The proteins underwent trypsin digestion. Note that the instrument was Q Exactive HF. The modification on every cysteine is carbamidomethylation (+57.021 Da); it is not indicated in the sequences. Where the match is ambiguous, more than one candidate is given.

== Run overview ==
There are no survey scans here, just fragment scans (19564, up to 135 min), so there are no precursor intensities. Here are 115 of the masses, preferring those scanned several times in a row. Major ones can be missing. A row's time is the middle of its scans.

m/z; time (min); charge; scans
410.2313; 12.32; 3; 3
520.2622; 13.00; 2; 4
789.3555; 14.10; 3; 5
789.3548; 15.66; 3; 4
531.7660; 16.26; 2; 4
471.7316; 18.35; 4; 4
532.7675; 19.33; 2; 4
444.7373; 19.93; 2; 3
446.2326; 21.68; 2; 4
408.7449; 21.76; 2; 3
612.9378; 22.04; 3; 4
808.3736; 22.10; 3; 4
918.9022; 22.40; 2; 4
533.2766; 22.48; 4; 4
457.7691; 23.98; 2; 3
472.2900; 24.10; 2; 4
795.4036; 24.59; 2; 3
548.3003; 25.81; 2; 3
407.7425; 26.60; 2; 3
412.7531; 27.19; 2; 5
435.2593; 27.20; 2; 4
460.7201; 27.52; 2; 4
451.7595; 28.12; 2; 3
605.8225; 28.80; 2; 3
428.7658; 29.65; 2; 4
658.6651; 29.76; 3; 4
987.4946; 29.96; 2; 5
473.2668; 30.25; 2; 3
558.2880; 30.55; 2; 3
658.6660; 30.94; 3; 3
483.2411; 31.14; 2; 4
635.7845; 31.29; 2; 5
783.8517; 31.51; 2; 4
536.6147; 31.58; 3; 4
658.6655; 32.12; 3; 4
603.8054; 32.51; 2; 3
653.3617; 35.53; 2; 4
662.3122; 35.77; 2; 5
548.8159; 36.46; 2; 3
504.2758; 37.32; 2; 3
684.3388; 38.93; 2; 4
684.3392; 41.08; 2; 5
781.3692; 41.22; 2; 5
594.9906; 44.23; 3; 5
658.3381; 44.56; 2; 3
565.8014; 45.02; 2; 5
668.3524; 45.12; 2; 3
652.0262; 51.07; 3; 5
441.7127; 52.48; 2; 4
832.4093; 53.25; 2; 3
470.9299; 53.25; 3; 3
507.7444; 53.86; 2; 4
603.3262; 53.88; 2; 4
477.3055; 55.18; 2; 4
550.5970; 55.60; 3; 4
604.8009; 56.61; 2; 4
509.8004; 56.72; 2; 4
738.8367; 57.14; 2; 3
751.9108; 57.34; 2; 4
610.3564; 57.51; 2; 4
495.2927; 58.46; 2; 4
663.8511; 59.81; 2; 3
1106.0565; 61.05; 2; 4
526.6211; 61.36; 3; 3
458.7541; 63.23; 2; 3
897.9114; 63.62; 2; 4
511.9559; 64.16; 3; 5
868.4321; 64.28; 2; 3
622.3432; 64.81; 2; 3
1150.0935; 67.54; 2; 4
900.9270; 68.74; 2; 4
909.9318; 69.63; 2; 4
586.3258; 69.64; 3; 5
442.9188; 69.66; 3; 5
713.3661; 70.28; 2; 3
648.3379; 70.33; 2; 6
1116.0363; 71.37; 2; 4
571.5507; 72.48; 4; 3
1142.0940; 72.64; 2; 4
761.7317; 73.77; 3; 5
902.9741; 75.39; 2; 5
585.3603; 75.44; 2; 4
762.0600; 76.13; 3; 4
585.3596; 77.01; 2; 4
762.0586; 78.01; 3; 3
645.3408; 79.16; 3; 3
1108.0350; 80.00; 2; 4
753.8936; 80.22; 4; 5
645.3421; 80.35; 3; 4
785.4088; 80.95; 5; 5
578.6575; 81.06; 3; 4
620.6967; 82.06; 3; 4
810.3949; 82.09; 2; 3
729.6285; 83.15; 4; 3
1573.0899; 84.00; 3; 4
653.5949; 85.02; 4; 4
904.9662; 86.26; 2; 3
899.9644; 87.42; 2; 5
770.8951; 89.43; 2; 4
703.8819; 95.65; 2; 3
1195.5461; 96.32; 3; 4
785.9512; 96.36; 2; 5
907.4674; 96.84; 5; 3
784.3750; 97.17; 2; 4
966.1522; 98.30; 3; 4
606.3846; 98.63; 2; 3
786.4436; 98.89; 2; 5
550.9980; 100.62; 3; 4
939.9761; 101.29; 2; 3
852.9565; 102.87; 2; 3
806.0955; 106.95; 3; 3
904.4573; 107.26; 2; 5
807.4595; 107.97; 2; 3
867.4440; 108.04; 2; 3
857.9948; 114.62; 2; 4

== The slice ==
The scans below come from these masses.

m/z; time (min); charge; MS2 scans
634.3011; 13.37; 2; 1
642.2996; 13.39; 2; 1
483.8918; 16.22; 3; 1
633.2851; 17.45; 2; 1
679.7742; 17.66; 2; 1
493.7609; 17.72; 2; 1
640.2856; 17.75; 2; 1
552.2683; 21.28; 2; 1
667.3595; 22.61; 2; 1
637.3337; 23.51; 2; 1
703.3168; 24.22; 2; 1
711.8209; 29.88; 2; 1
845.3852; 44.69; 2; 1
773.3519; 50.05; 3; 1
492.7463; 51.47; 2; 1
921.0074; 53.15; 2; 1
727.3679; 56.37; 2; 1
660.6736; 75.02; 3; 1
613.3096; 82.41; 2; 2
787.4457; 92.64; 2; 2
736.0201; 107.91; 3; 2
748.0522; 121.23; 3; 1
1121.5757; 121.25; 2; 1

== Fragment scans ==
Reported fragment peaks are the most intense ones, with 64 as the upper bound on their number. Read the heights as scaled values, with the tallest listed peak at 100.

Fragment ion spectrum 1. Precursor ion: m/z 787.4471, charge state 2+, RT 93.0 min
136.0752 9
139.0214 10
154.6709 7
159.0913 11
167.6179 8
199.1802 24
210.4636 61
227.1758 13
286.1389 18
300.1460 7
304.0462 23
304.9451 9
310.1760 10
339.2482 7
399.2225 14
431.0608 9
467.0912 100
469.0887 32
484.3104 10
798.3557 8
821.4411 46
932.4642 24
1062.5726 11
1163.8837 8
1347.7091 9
Peak labels:
136.0752: imm(Y)
199.1802: a2+
227.1758: b2+
286.1389: int. LGD
310.1760: y2+
399.2225: b4+
821.4411: y7+
932.4642: y8-NH3+
1062.5726: y9+
1347.7091: y12+
Putative IDs:
#1 LLGDLLQPVLSDYK (confidence 90%)

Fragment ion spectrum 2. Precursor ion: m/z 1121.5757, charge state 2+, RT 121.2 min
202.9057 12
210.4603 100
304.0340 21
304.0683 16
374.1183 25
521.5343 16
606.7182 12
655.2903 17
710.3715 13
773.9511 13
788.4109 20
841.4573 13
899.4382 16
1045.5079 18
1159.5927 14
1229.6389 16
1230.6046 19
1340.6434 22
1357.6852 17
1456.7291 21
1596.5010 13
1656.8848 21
Peak labels:
374.1183: b3+
655.2903: b6-H2O+
788.4109: y7+
899.4382: y8-NH3+
1045.5079: y9+
1229.6389: y11+
1340.6434: y12-NH3+
1357.6852: y12+
1656.8848: y15+
Putative IDs:
#1 EDEIVSLVQALEQGLDQVEK (confidence 90%)

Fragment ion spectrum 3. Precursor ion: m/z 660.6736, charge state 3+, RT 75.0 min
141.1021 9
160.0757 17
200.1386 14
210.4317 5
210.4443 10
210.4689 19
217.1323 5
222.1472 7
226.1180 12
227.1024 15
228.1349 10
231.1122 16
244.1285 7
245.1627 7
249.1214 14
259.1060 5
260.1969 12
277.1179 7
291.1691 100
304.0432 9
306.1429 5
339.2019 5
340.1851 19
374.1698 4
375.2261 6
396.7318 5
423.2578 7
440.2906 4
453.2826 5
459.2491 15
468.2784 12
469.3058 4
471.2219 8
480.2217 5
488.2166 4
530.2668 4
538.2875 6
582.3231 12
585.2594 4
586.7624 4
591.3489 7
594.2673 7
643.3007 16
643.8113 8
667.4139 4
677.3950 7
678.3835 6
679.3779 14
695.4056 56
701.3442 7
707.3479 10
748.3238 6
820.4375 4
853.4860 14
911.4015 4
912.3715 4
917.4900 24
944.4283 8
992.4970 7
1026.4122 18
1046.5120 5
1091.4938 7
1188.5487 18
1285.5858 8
Peak labels:
200.1386: a2+
228.1349: b2+
260.1969: y2+
339.2019: b3-NH3+
340.1851: int. PEI
374.1698: int. PFE
375.2261: y3+
396.7318: b7++
453.2826: b4+
468.2784: int. LKPE
471.2219: int. PPFE
538.2875: y4+
582.3231: b5+
585.2594: int. PPFEN
643.3007: y10++
667.4139: a6+
677.3950: b6-H2O+
678.3835: b6-NH3+
695.4056: b6+
701.3442: y5+
748.3238: int. PPFENY
944.4283: y7+
1091.4938: y8+
1188.5487: y9+
1285.5858: y10+
Putative IDs:
#1 NLKPEIPPFENYYDKL (confidence 99%)

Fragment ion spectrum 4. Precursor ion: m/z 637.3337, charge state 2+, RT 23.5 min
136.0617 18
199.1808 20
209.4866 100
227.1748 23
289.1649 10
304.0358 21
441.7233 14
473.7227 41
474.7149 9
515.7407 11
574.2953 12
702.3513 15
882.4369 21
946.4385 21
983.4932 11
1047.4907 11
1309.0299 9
Peak labels:
199.1808: a2+
227.1748: b2+
289.1649: y3+
441.7233: y9-CH4SO++
473.7227: y9++
574.2953: y6+
702.3513: y7+
882.4369: y9-CH4SO+
946.4385: y9+
983.4932: y10-CH4SO+
1047.4907: y10+
Putative IDs:
#1 ILTPM(ox)QGVEGGR (confidence 90%)

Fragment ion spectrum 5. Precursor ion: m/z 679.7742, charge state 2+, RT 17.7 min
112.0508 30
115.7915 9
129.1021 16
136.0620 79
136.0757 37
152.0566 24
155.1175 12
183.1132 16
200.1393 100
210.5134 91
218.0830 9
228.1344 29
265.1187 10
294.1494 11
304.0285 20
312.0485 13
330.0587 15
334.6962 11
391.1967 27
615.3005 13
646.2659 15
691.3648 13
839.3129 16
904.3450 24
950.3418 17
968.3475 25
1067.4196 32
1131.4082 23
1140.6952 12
Peak labels:
129.1021: y1-H2O+
136.0757: imm(Y)
200.1393: a2+
228.1344: b2+
294.1494: y2+
391.1967: b3+
646.2659: y6-CH4SO+
839.3129: y7+
950.3418: y8-H2O+
968.3475: y8+
1067.4196: y9-CH4SO+
1131.4082: y9+
Putative IDs:
#1 NLYEEGDDEM(ox)K (confidence 90%)

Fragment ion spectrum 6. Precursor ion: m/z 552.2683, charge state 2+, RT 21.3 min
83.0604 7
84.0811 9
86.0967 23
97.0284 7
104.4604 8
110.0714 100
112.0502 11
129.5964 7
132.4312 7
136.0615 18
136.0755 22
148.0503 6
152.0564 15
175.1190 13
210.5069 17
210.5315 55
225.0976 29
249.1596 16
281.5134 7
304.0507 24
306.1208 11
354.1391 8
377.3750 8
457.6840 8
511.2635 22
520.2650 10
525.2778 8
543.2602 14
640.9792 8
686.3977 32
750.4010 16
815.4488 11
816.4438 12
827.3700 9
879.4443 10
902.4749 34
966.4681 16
Peak labels:
86.0967: imm(L/I)
110.0714: imm(H)
175.1190: y1+
225.0976: b2+
354.1391: b3+
520.2650: precursor-CH4SO++
543.2602: precursor-H2O++
686.3977: y6-CH4SO+
750.4010: y6+
879.4443: y7+
902.4749: y8-CH4SO+
966.4681: y8+
Putative IDs:
#1 HSEPLM(ox)FAR (confidence 99%)

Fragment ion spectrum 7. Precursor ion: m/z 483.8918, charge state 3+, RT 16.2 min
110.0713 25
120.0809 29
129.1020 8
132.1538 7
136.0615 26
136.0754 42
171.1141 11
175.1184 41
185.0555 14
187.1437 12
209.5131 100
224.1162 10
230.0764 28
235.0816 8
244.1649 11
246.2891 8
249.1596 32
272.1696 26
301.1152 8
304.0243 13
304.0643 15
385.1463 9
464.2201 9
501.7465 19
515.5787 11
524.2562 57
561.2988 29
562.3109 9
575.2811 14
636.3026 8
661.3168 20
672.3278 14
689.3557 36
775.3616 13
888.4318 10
Peak labels:
110.0713: imm(H)
120.0809: imm(F)
175.1184: y1+
230.0764: b2+
301.1152: b3+
501.7465: y8++
524.2562: y4+
575.2811: y9++
661.3168: y5+
775.3616: y6+
888.4318: y7+
Putative IDs:
#1 DNAFNLNHPHDR (confidence 99%)

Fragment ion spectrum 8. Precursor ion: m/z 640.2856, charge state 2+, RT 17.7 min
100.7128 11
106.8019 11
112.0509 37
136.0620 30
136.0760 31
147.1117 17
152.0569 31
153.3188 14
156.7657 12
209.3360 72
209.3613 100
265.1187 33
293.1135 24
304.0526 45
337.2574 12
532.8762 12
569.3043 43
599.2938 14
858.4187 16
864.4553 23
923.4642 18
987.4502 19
Peak labels:
136.0760: imm(Y)
265.1187: a2+
293.1135: b2+
569.3043: y5+
858.4187: y8+
923.4642: y9-CH4SO+
987.4502: y9+
Putative IDs:
#1 YEEAM(ox)APEAPR (confidence 90%)

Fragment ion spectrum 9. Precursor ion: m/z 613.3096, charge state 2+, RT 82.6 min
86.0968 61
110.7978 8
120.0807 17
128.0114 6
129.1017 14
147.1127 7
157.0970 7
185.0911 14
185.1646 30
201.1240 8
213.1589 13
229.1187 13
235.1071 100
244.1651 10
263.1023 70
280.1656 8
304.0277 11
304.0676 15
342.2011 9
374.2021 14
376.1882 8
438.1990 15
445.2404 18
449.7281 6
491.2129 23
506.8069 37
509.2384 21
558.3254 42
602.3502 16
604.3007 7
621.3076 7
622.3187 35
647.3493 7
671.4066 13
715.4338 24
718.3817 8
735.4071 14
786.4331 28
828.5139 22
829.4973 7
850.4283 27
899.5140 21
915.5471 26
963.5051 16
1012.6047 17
Peak labels:
86.0968: imm(L/I)
120.0807: imm(F)
129.1017: y1-H2O+
147.1127: y1+
201.1240: int. LD-CO
229.1187: int. LD
235.1071: a2+
263.1023: b2+
342.2011: int. LDI
374.2021: y4-CH4SO+
376.1882: b3+
438.1990: y4+
445.2404: y5-CH4SO+
491.2129: b4+
509.2384: y5+
558.3254: y6-CH4SO+
604.3007: b5+
622.3187: y6+
671.4066: y7-CH4SO+
718.3817: y7-NH3+
735.4071: y7+
786.4331: y8-CH4SO+
850.4283: y8+
899.5140: y9-CH4SO+
963.5051: y9+
Putative IDs:
#1 DFLDIIASGM(ox)K (confidence 99%)

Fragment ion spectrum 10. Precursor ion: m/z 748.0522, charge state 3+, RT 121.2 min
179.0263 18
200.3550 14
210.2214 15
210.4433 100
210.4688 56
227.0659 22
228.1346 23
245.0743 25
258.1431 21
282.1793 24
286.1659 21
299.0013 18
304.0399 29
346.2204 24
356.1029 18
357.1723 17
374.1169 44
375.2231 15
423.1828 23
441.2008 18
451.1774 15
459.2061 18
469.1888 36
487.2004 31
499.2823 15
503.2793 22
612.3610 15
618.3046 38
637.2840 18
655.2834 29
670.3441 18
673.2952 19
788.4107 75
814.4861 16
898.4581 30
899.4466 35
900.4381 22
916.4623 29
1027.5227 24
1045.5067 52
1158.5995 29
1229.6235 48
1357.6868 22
The same neutral mass as scan 2, in a different charge state and at about the same time. The peaks in common include that scan's b3+, y7+, y9+, y11+ and y12+.
Peak labels:
227.0659: b2-H2O+
228.1346: int. VQ
245.0743: b2+
258.1431: y2-H2O+
356.1029: b3-H2O+
357.1723: int. LDQ
374.1169: b3+
375.2231: y3+
459.2061: a4+
469.1888: b4-H2O+
487.2004: b4+
503.2793: y4+
618.3046: y5+
655.2834: b6-H2O+
670.3441: y12-H2O++
673.2952: b6+
788.4107: y7+
898.4581: y8-H2O+
899.4466: y8-NH3+
916.4623: y8+
1045.5067: y9+
1158.5995: y10+
1229.6235: y11+
1357.6868: y12+
Putative IDs:
#1 EDEIVSLVQALEQGLDQVEK (confidence 99%)

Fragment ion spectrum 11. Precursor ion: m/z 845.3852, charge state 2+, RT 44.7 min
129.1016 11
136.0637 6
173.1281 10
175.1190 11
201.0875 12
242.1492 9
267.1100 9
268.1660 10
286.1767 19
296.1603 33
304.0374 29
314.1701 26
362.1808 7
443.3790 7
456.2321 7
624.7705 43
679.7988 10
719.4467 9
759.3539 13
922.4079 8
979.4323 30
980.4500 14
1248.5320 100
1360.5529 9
Peak labels:
175.1190: y1+
201.0875: b2+
242.1492: int. LQ
286.1767: a3+
296.1603: b3-H2O+
314.1701: b3+
624.7705: y12++
679.7988: y13-H2O++
759.3539: y7+
922.4079: y8+
979.4323: y9+
1248.5320: y12+
Putative IDs:
#1 (ac)-ASLQPGDGYGGEGFHR (confidence 90%)

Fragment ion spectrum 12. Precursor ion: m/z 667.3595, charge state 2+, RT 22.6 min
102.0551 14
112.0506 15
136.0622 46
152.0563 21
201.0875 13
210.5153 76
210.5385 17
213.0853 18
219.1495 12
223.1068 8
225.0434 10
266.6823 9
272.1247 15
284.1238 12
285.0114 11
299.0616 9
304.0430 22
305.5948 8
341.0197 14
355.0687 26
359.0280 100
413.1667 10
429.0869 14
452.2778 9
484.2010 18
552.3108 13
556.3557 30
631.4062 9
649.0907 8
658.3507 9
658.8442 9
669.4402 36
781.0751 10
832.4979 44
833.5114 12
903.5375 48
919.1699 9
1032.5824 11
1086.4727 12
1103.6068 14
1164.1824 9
Peak labels:
102.0551: a1+
213.0853: b2-H2O+
272.1247: int. AEA
284.1238: b3-H2O+
413.1667: b4-H2O+
452.2778: y8++
484.2010: b5-H2O+
552.3108: y10++
556.3557: y5+
658.3507: precursor-H2O++
658.8442: precursor-NH3++
669.4402: y6+
832.4979: y7+
903.5375: y8+
1032.5824: y9+
1103.6068: y10+
Putative IDs:
#1 ETAEAYIGRPVK (confidence 99%)

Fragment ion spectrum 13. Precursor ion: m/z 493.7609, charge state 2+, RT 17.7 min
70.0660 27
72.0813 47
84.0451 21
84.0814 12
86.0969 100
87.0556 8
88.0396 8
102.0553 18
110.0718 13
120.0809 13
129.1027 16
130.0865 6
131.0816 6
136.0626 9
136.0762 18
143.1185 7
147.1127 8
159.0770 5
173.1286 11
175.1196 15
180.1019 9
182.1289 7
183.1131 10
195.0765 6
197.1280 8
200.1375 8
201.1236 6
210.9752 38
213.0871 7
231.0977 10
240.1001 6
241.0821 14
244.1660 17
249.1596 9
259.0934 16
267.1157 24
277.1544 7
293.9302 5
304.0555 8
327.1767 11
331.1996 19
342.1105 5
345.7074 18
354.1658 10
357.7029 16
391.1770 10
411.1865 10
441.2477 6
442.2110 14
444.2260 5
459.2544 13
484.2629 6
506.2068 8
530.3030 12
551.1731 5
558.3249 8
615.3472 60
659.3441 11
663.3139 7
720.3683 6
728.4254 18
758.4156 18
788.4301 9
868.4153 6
Peak labels:
70.0660: imm(P)
72.0813: imm(V)
84.0451: imm(E-H2O)
84.0814: imm(K-NH3)
86.0969: imm(L/I)
102.0553: a1+
129.1027: y1-H2O+
130.0865: y1-NH3+
147.1127: y1+
231.0977: a2+
241.0821: b2-H2O+
244.1660: y2+
259.0934: b2+
331.1996: y3+
354.1658: b3-H2O+
411.1865: b4-H2O+
441.2477: y4-H2O+
459.2544: y4+
558.3249: y5+
615.3472: y6+
728.4254: y7+
Putative IDs:
#1 EELGVQSPK (confidence 99%)

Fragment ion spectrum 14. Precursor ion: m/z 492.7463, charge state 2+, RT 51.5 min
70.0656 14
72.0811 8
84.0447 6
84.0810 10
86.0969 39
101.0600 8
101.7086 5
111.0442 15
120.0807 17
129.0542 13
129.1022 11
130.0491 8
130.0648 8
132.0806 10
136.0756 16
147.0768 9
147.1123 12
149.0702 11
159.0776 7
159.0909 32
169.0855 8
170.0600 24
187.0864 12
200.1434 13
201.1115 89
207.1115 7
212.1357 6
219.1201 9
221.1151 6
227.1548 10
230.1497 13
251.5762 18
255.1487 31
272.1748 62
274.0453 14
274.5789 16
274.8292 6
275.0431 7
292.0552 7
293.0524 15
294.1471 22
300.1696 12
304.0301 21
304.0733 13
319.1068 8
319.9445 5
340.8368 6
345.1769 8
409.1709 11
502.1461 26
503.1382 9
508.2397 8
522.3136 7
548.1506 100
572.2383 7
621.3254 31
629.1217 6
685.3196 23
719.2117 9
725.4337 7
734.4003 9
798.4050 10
Peak labels:
84.0810: imm(K-NH3)
86.0969: imm(L/I)
129.1022: y1-H2O+
136.0756: imm(Y)
147.1123: y1+
159.0909: imm(W)
230.1497: y2-CH4SO+
272.1748: a2+
294.1471: y2+
300.1696: b2+
345.1769: y3-CH4SO+
409.1709: y3+
508.2397: y4-CH4SO+
572.2383: y4+
621.3254: y5-CH4SO+
685.3196: y5+
798.4050: y6+
Putative IDs:
#1 WILYDM(ox)K (confidence 99%)

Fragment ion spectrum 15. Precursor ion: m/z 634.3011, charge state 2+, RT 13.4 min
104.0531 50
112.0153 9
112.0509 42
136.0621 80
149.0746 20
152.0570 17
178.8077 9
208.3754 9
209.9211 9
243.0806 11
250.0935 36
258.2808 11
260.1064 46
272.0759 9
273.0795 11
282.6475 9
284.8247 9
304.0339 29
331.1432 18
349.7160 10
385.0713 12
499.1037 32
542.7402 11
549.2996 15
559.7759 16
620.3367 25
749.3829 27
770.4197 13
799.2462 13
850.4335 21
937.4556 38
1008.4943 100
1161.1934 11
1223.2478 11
Peak labels:
104.0531: imm(M)
243.0806: b2-NH3+
260.1064: b2+
331.1432: b3+
549.2996: y5+
559.7759: y11-H2O++
620.3367: y6+
749.3829: y7+
850.4335: y8+
937.4556: y9+
1008.4943: y10+
Putative IDs:
#1 MQASTEASVSTR (confidence 99%)

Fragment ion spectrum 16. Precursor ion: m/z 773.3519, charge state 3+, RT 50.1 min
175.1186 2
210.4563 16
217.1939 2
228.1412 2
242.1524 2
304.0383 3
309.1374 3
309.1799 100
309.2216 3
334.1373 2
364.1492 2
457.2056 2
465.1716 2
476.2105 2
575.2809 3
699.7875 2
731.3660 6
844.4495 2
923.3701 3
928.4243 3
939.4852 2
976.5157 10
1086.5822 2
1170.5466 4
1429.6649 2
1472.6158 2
Peak labels:
175.1186: y1+
334.1373: b3+
476.2105: y4+
575.2809: y5+
731.3660: y7+
844.4495: y8+
928.4243: y17++
1086.5822: y10+
Putative IDs:
#1 EGFEGAM(ox)NEHNIEIGVVGEDR (confidence 90%)

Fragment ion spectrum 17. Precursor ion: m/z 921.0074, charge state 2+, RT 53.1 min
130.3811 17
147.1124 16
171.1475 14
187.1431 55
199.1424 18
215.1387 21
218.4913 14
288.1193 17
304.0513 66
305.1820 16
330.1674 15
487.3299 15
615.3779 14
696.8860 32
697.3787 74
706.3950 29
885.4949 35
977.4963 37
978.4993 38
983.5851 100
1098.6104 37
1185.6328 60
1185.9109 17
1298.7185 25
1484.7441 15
Peak labels:
147.1124: y1+
171.1475: a2+
199.1424: b2+
288.1193: int. TGE
487.3299: y5+
615.3779: y6+
983.5851: y10+
1098.6104: y11+
1185.6328: y12+
1298.7185: y13+
Putative IDs:
#1 VVGTGELSDPTAVQVAAVK (confidence 90%)

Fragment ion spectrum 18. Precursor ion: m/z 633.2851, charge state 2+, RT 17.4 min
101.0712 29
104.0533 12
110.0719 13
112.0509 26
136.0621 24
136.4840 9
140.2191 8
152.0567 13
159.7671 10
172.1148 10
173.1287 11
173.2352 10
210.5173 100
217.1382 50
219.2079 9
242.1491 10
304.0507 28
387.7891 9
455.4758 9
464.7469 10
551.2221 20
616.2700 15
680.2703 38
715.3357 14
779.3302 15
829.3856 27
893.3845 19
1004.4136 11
Peak labels:
101.0712: imm(Q)
104.0533: imm(M)
217.1382: a2+
551.2221: y4+
616.2700: y5-CH4SO+
680.2703: y5+
715.3357: b6+
779.3302: y6+
893.3845: y7+
1004.4136: y8-NH3+
Putative IDs:
#1 MLQNVEDNM(ox)R (confidence 90%)

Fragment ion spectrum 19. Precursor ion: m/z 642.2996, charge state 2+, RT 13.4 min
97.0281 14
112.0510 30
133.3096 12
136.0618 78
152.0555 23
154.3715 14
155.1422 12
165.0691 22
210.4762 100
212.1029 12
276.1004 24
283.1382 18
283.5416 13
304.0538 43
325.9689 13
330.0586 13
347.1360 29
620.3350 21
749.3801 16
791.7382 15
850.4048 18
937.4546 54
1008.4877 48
Relative to scan 15, this peptide measures about 16.00 Da heavier. Shared peaks include that scan's y6+, y7+, y9+ and y10+. Moved by the same mass: scan 15's b2+ to 276.1004, b3+ to 347.1360.
Peak labels:
212.1029: b2-CH4SO+
276.1004: b2+
283.1382: b3-CH4SO+
347.1360: b3+
620.3350: y6+
749.3801: y7+
937.4546: y9+
1008.4877: y10+
Putative IDs:
#1 M(ox)QASTEASVSTR (confidence 90%)

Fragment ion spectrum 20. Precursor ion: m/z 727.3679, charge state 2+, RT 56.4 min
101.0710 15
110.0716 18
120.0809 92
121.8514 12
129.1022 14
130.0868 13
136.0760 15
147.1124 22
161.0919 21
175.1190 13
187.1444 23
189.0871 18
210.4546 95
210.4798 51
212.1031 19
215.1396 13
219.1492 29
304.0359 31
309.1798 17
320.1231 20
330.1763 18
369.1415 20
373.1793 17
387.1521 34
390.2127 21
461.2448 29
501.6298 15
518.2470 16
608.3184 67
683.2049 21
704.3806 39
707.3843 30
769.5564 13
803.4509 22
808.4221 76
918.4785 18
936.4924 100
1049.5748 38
Peak labels:
101.0710: imm(Q)
120.0809: imm(F)
175.1190: y1+
187.1444: int. TL-CO
189.0871: a2+
215.1396: int. TL
373.1793: y3-NH3+
387.1521: b4-H2O+
390.2127: y3+
461.2448: y4+
518.2470: b5+
608.3184: y5+
707.3843: y6+
808.4221: y7+
918.4785: y8-H2O+
936.4924: y8+
1049.5748: y9+
Putative IDs:
#1 DTSTLQTVFATNR (confidence 99%)

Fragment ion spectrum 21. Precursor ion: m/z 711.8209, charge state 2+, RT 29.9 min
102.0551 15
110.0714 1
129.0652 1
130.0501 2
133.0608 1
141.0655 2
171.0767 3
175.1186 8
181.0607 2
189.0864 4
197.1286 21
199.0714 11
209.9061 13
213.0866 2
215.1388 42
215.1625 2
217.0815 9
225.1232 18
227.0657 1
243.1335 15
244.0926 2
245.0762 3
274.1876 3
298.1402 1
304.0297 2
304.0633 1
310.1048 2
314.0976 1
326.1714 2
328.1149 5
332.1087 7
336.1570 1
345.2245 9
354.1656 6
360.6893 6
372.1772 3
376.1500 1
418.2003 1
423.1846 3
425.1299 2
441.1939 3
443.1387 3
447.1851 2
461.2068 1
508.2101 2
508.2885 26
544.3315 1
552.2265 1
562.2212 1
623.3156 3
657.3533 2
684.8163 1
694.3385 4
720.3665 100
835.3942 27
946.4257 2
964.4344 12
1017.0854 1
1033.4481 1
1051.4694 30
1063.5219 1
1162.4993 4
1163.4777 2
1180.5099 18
Peak labels:
102.0551: a1+
175.1186: y1+
189.0864: int. ES-CO
199.0714: int. ES-H2O
213.0866: int. DP
215.1388: a2+
217.0815: int. ES
225.1232: b2-H2O+
227.0657: int. ED-H2O
243.1335: b2+
245.0762: int. ED
274.1876: y2+
314.0976: int. SED-H2O
328.1149: int. DPD
332.1087: int. SED
345.2245: y3+
354.1656: b3-H2O+
360.6893: y6++
372.1772: b3+
376.1500: int. PDY
418.2003: y7++
441.1939: b4-H2O+
447.1851: int. PDYA
508.2885: y4+
623.3156: y5+
720.3665: y6+
835.3942: y7+
946.4257: y8-H2O+
964.4344: y8+
1051.4694: y9+
1162.4993: y10-H2O+
1163.4777: y10-NH3+
1180.5099: y10+
Putative IDs:
#1 ELESEDPDYAVR (confidence 99%)

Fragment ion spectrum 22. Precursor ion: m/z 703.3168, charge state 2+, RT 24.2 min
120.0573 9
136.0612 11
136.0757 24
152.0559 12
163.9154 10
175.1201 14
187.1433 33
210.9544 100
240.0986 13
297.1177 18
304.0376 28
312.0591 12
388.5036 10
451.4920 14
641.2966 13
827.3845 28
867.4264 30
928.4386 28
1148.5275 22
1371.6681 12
Peak labels:
136.0757: imm(Y)
175.1201: y1+
240.0986: b2-H2O+
297.1177: b3-H2O+
641.2966: y5+
827.3845: y7+
928.4386: y8+
1148.5275: y10+
Putative IDs:
#1 EQGYTSVSTYDR (confidence 90%)

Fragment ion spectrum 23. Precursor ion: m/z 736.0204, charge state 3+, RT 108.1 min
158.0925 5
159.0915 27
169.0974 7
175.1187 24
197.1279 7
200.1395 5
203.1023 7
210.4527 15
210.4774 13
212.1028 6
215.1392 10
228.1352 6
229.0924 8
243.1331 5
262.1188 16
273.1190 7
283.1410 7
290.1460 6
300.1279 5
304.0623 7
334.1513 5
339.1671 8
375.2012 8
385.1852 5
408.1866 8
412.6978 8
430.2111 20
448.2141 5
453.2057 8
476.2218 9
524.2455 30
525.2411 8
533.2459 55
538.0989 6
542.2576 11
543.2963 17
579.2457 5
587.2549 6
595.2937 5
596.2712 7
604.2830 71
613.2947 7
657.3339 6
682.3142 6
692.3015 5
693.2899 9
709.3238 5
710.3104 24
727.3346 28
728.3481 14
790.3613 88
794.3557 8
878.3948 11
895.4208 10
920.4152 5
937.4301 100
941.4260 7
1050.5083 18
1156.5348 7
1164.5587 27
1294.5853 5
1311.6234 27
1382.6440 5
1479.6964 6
Peak labels: none
Putative IDs: unknown

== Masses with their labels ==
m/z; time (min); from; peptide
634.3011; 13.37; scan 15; MQASTEASVSTR
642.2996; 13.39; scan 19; M(ox)QASTEASVSTR
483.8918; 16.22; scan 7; DNAFNLNHPHDR
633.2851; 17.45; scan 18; MLQNVEDNM(ox)R
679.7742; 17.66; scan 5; NLYEEGDDEM(ox)K
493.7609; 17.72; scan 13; EELGVQSPK
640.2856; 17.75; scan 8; YEEAM(ox)APEAPR
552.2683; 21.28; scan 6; HSEPLM(ox)FAR
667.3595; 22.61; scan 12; ETAEAYIGRPVK
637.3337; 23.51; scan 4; ILTPM(ox)QGVEGGR
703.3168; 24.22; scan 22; EQGYTSVSTYDR
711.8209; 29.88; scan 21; ELESEDPDYAVR
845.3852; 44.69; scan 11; (ac)-ASLQPGDGYGGEGFHR
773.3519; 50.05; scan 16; EGFEGAM(ox)NEHNIEIGVVGEDR
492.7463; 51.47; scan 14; WILYDM(ox)K
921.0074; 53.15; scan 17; VVGTGELSDPTAVQVAAVK
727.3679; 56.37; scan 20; DTSTLQTVFATNR
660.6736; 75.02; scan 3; NLKPEIPPFENYYDKL
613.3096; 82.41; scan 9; DFLDIIASGM(ox)K
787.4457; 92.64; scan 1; LLGDLLQPVLSDYK
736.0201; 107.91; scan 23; not assigned
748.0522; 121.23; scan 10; EDEIVSLVQALEQGLDQVEK
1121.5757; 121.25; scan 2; EDEIVSLVQALEQGLDQVEK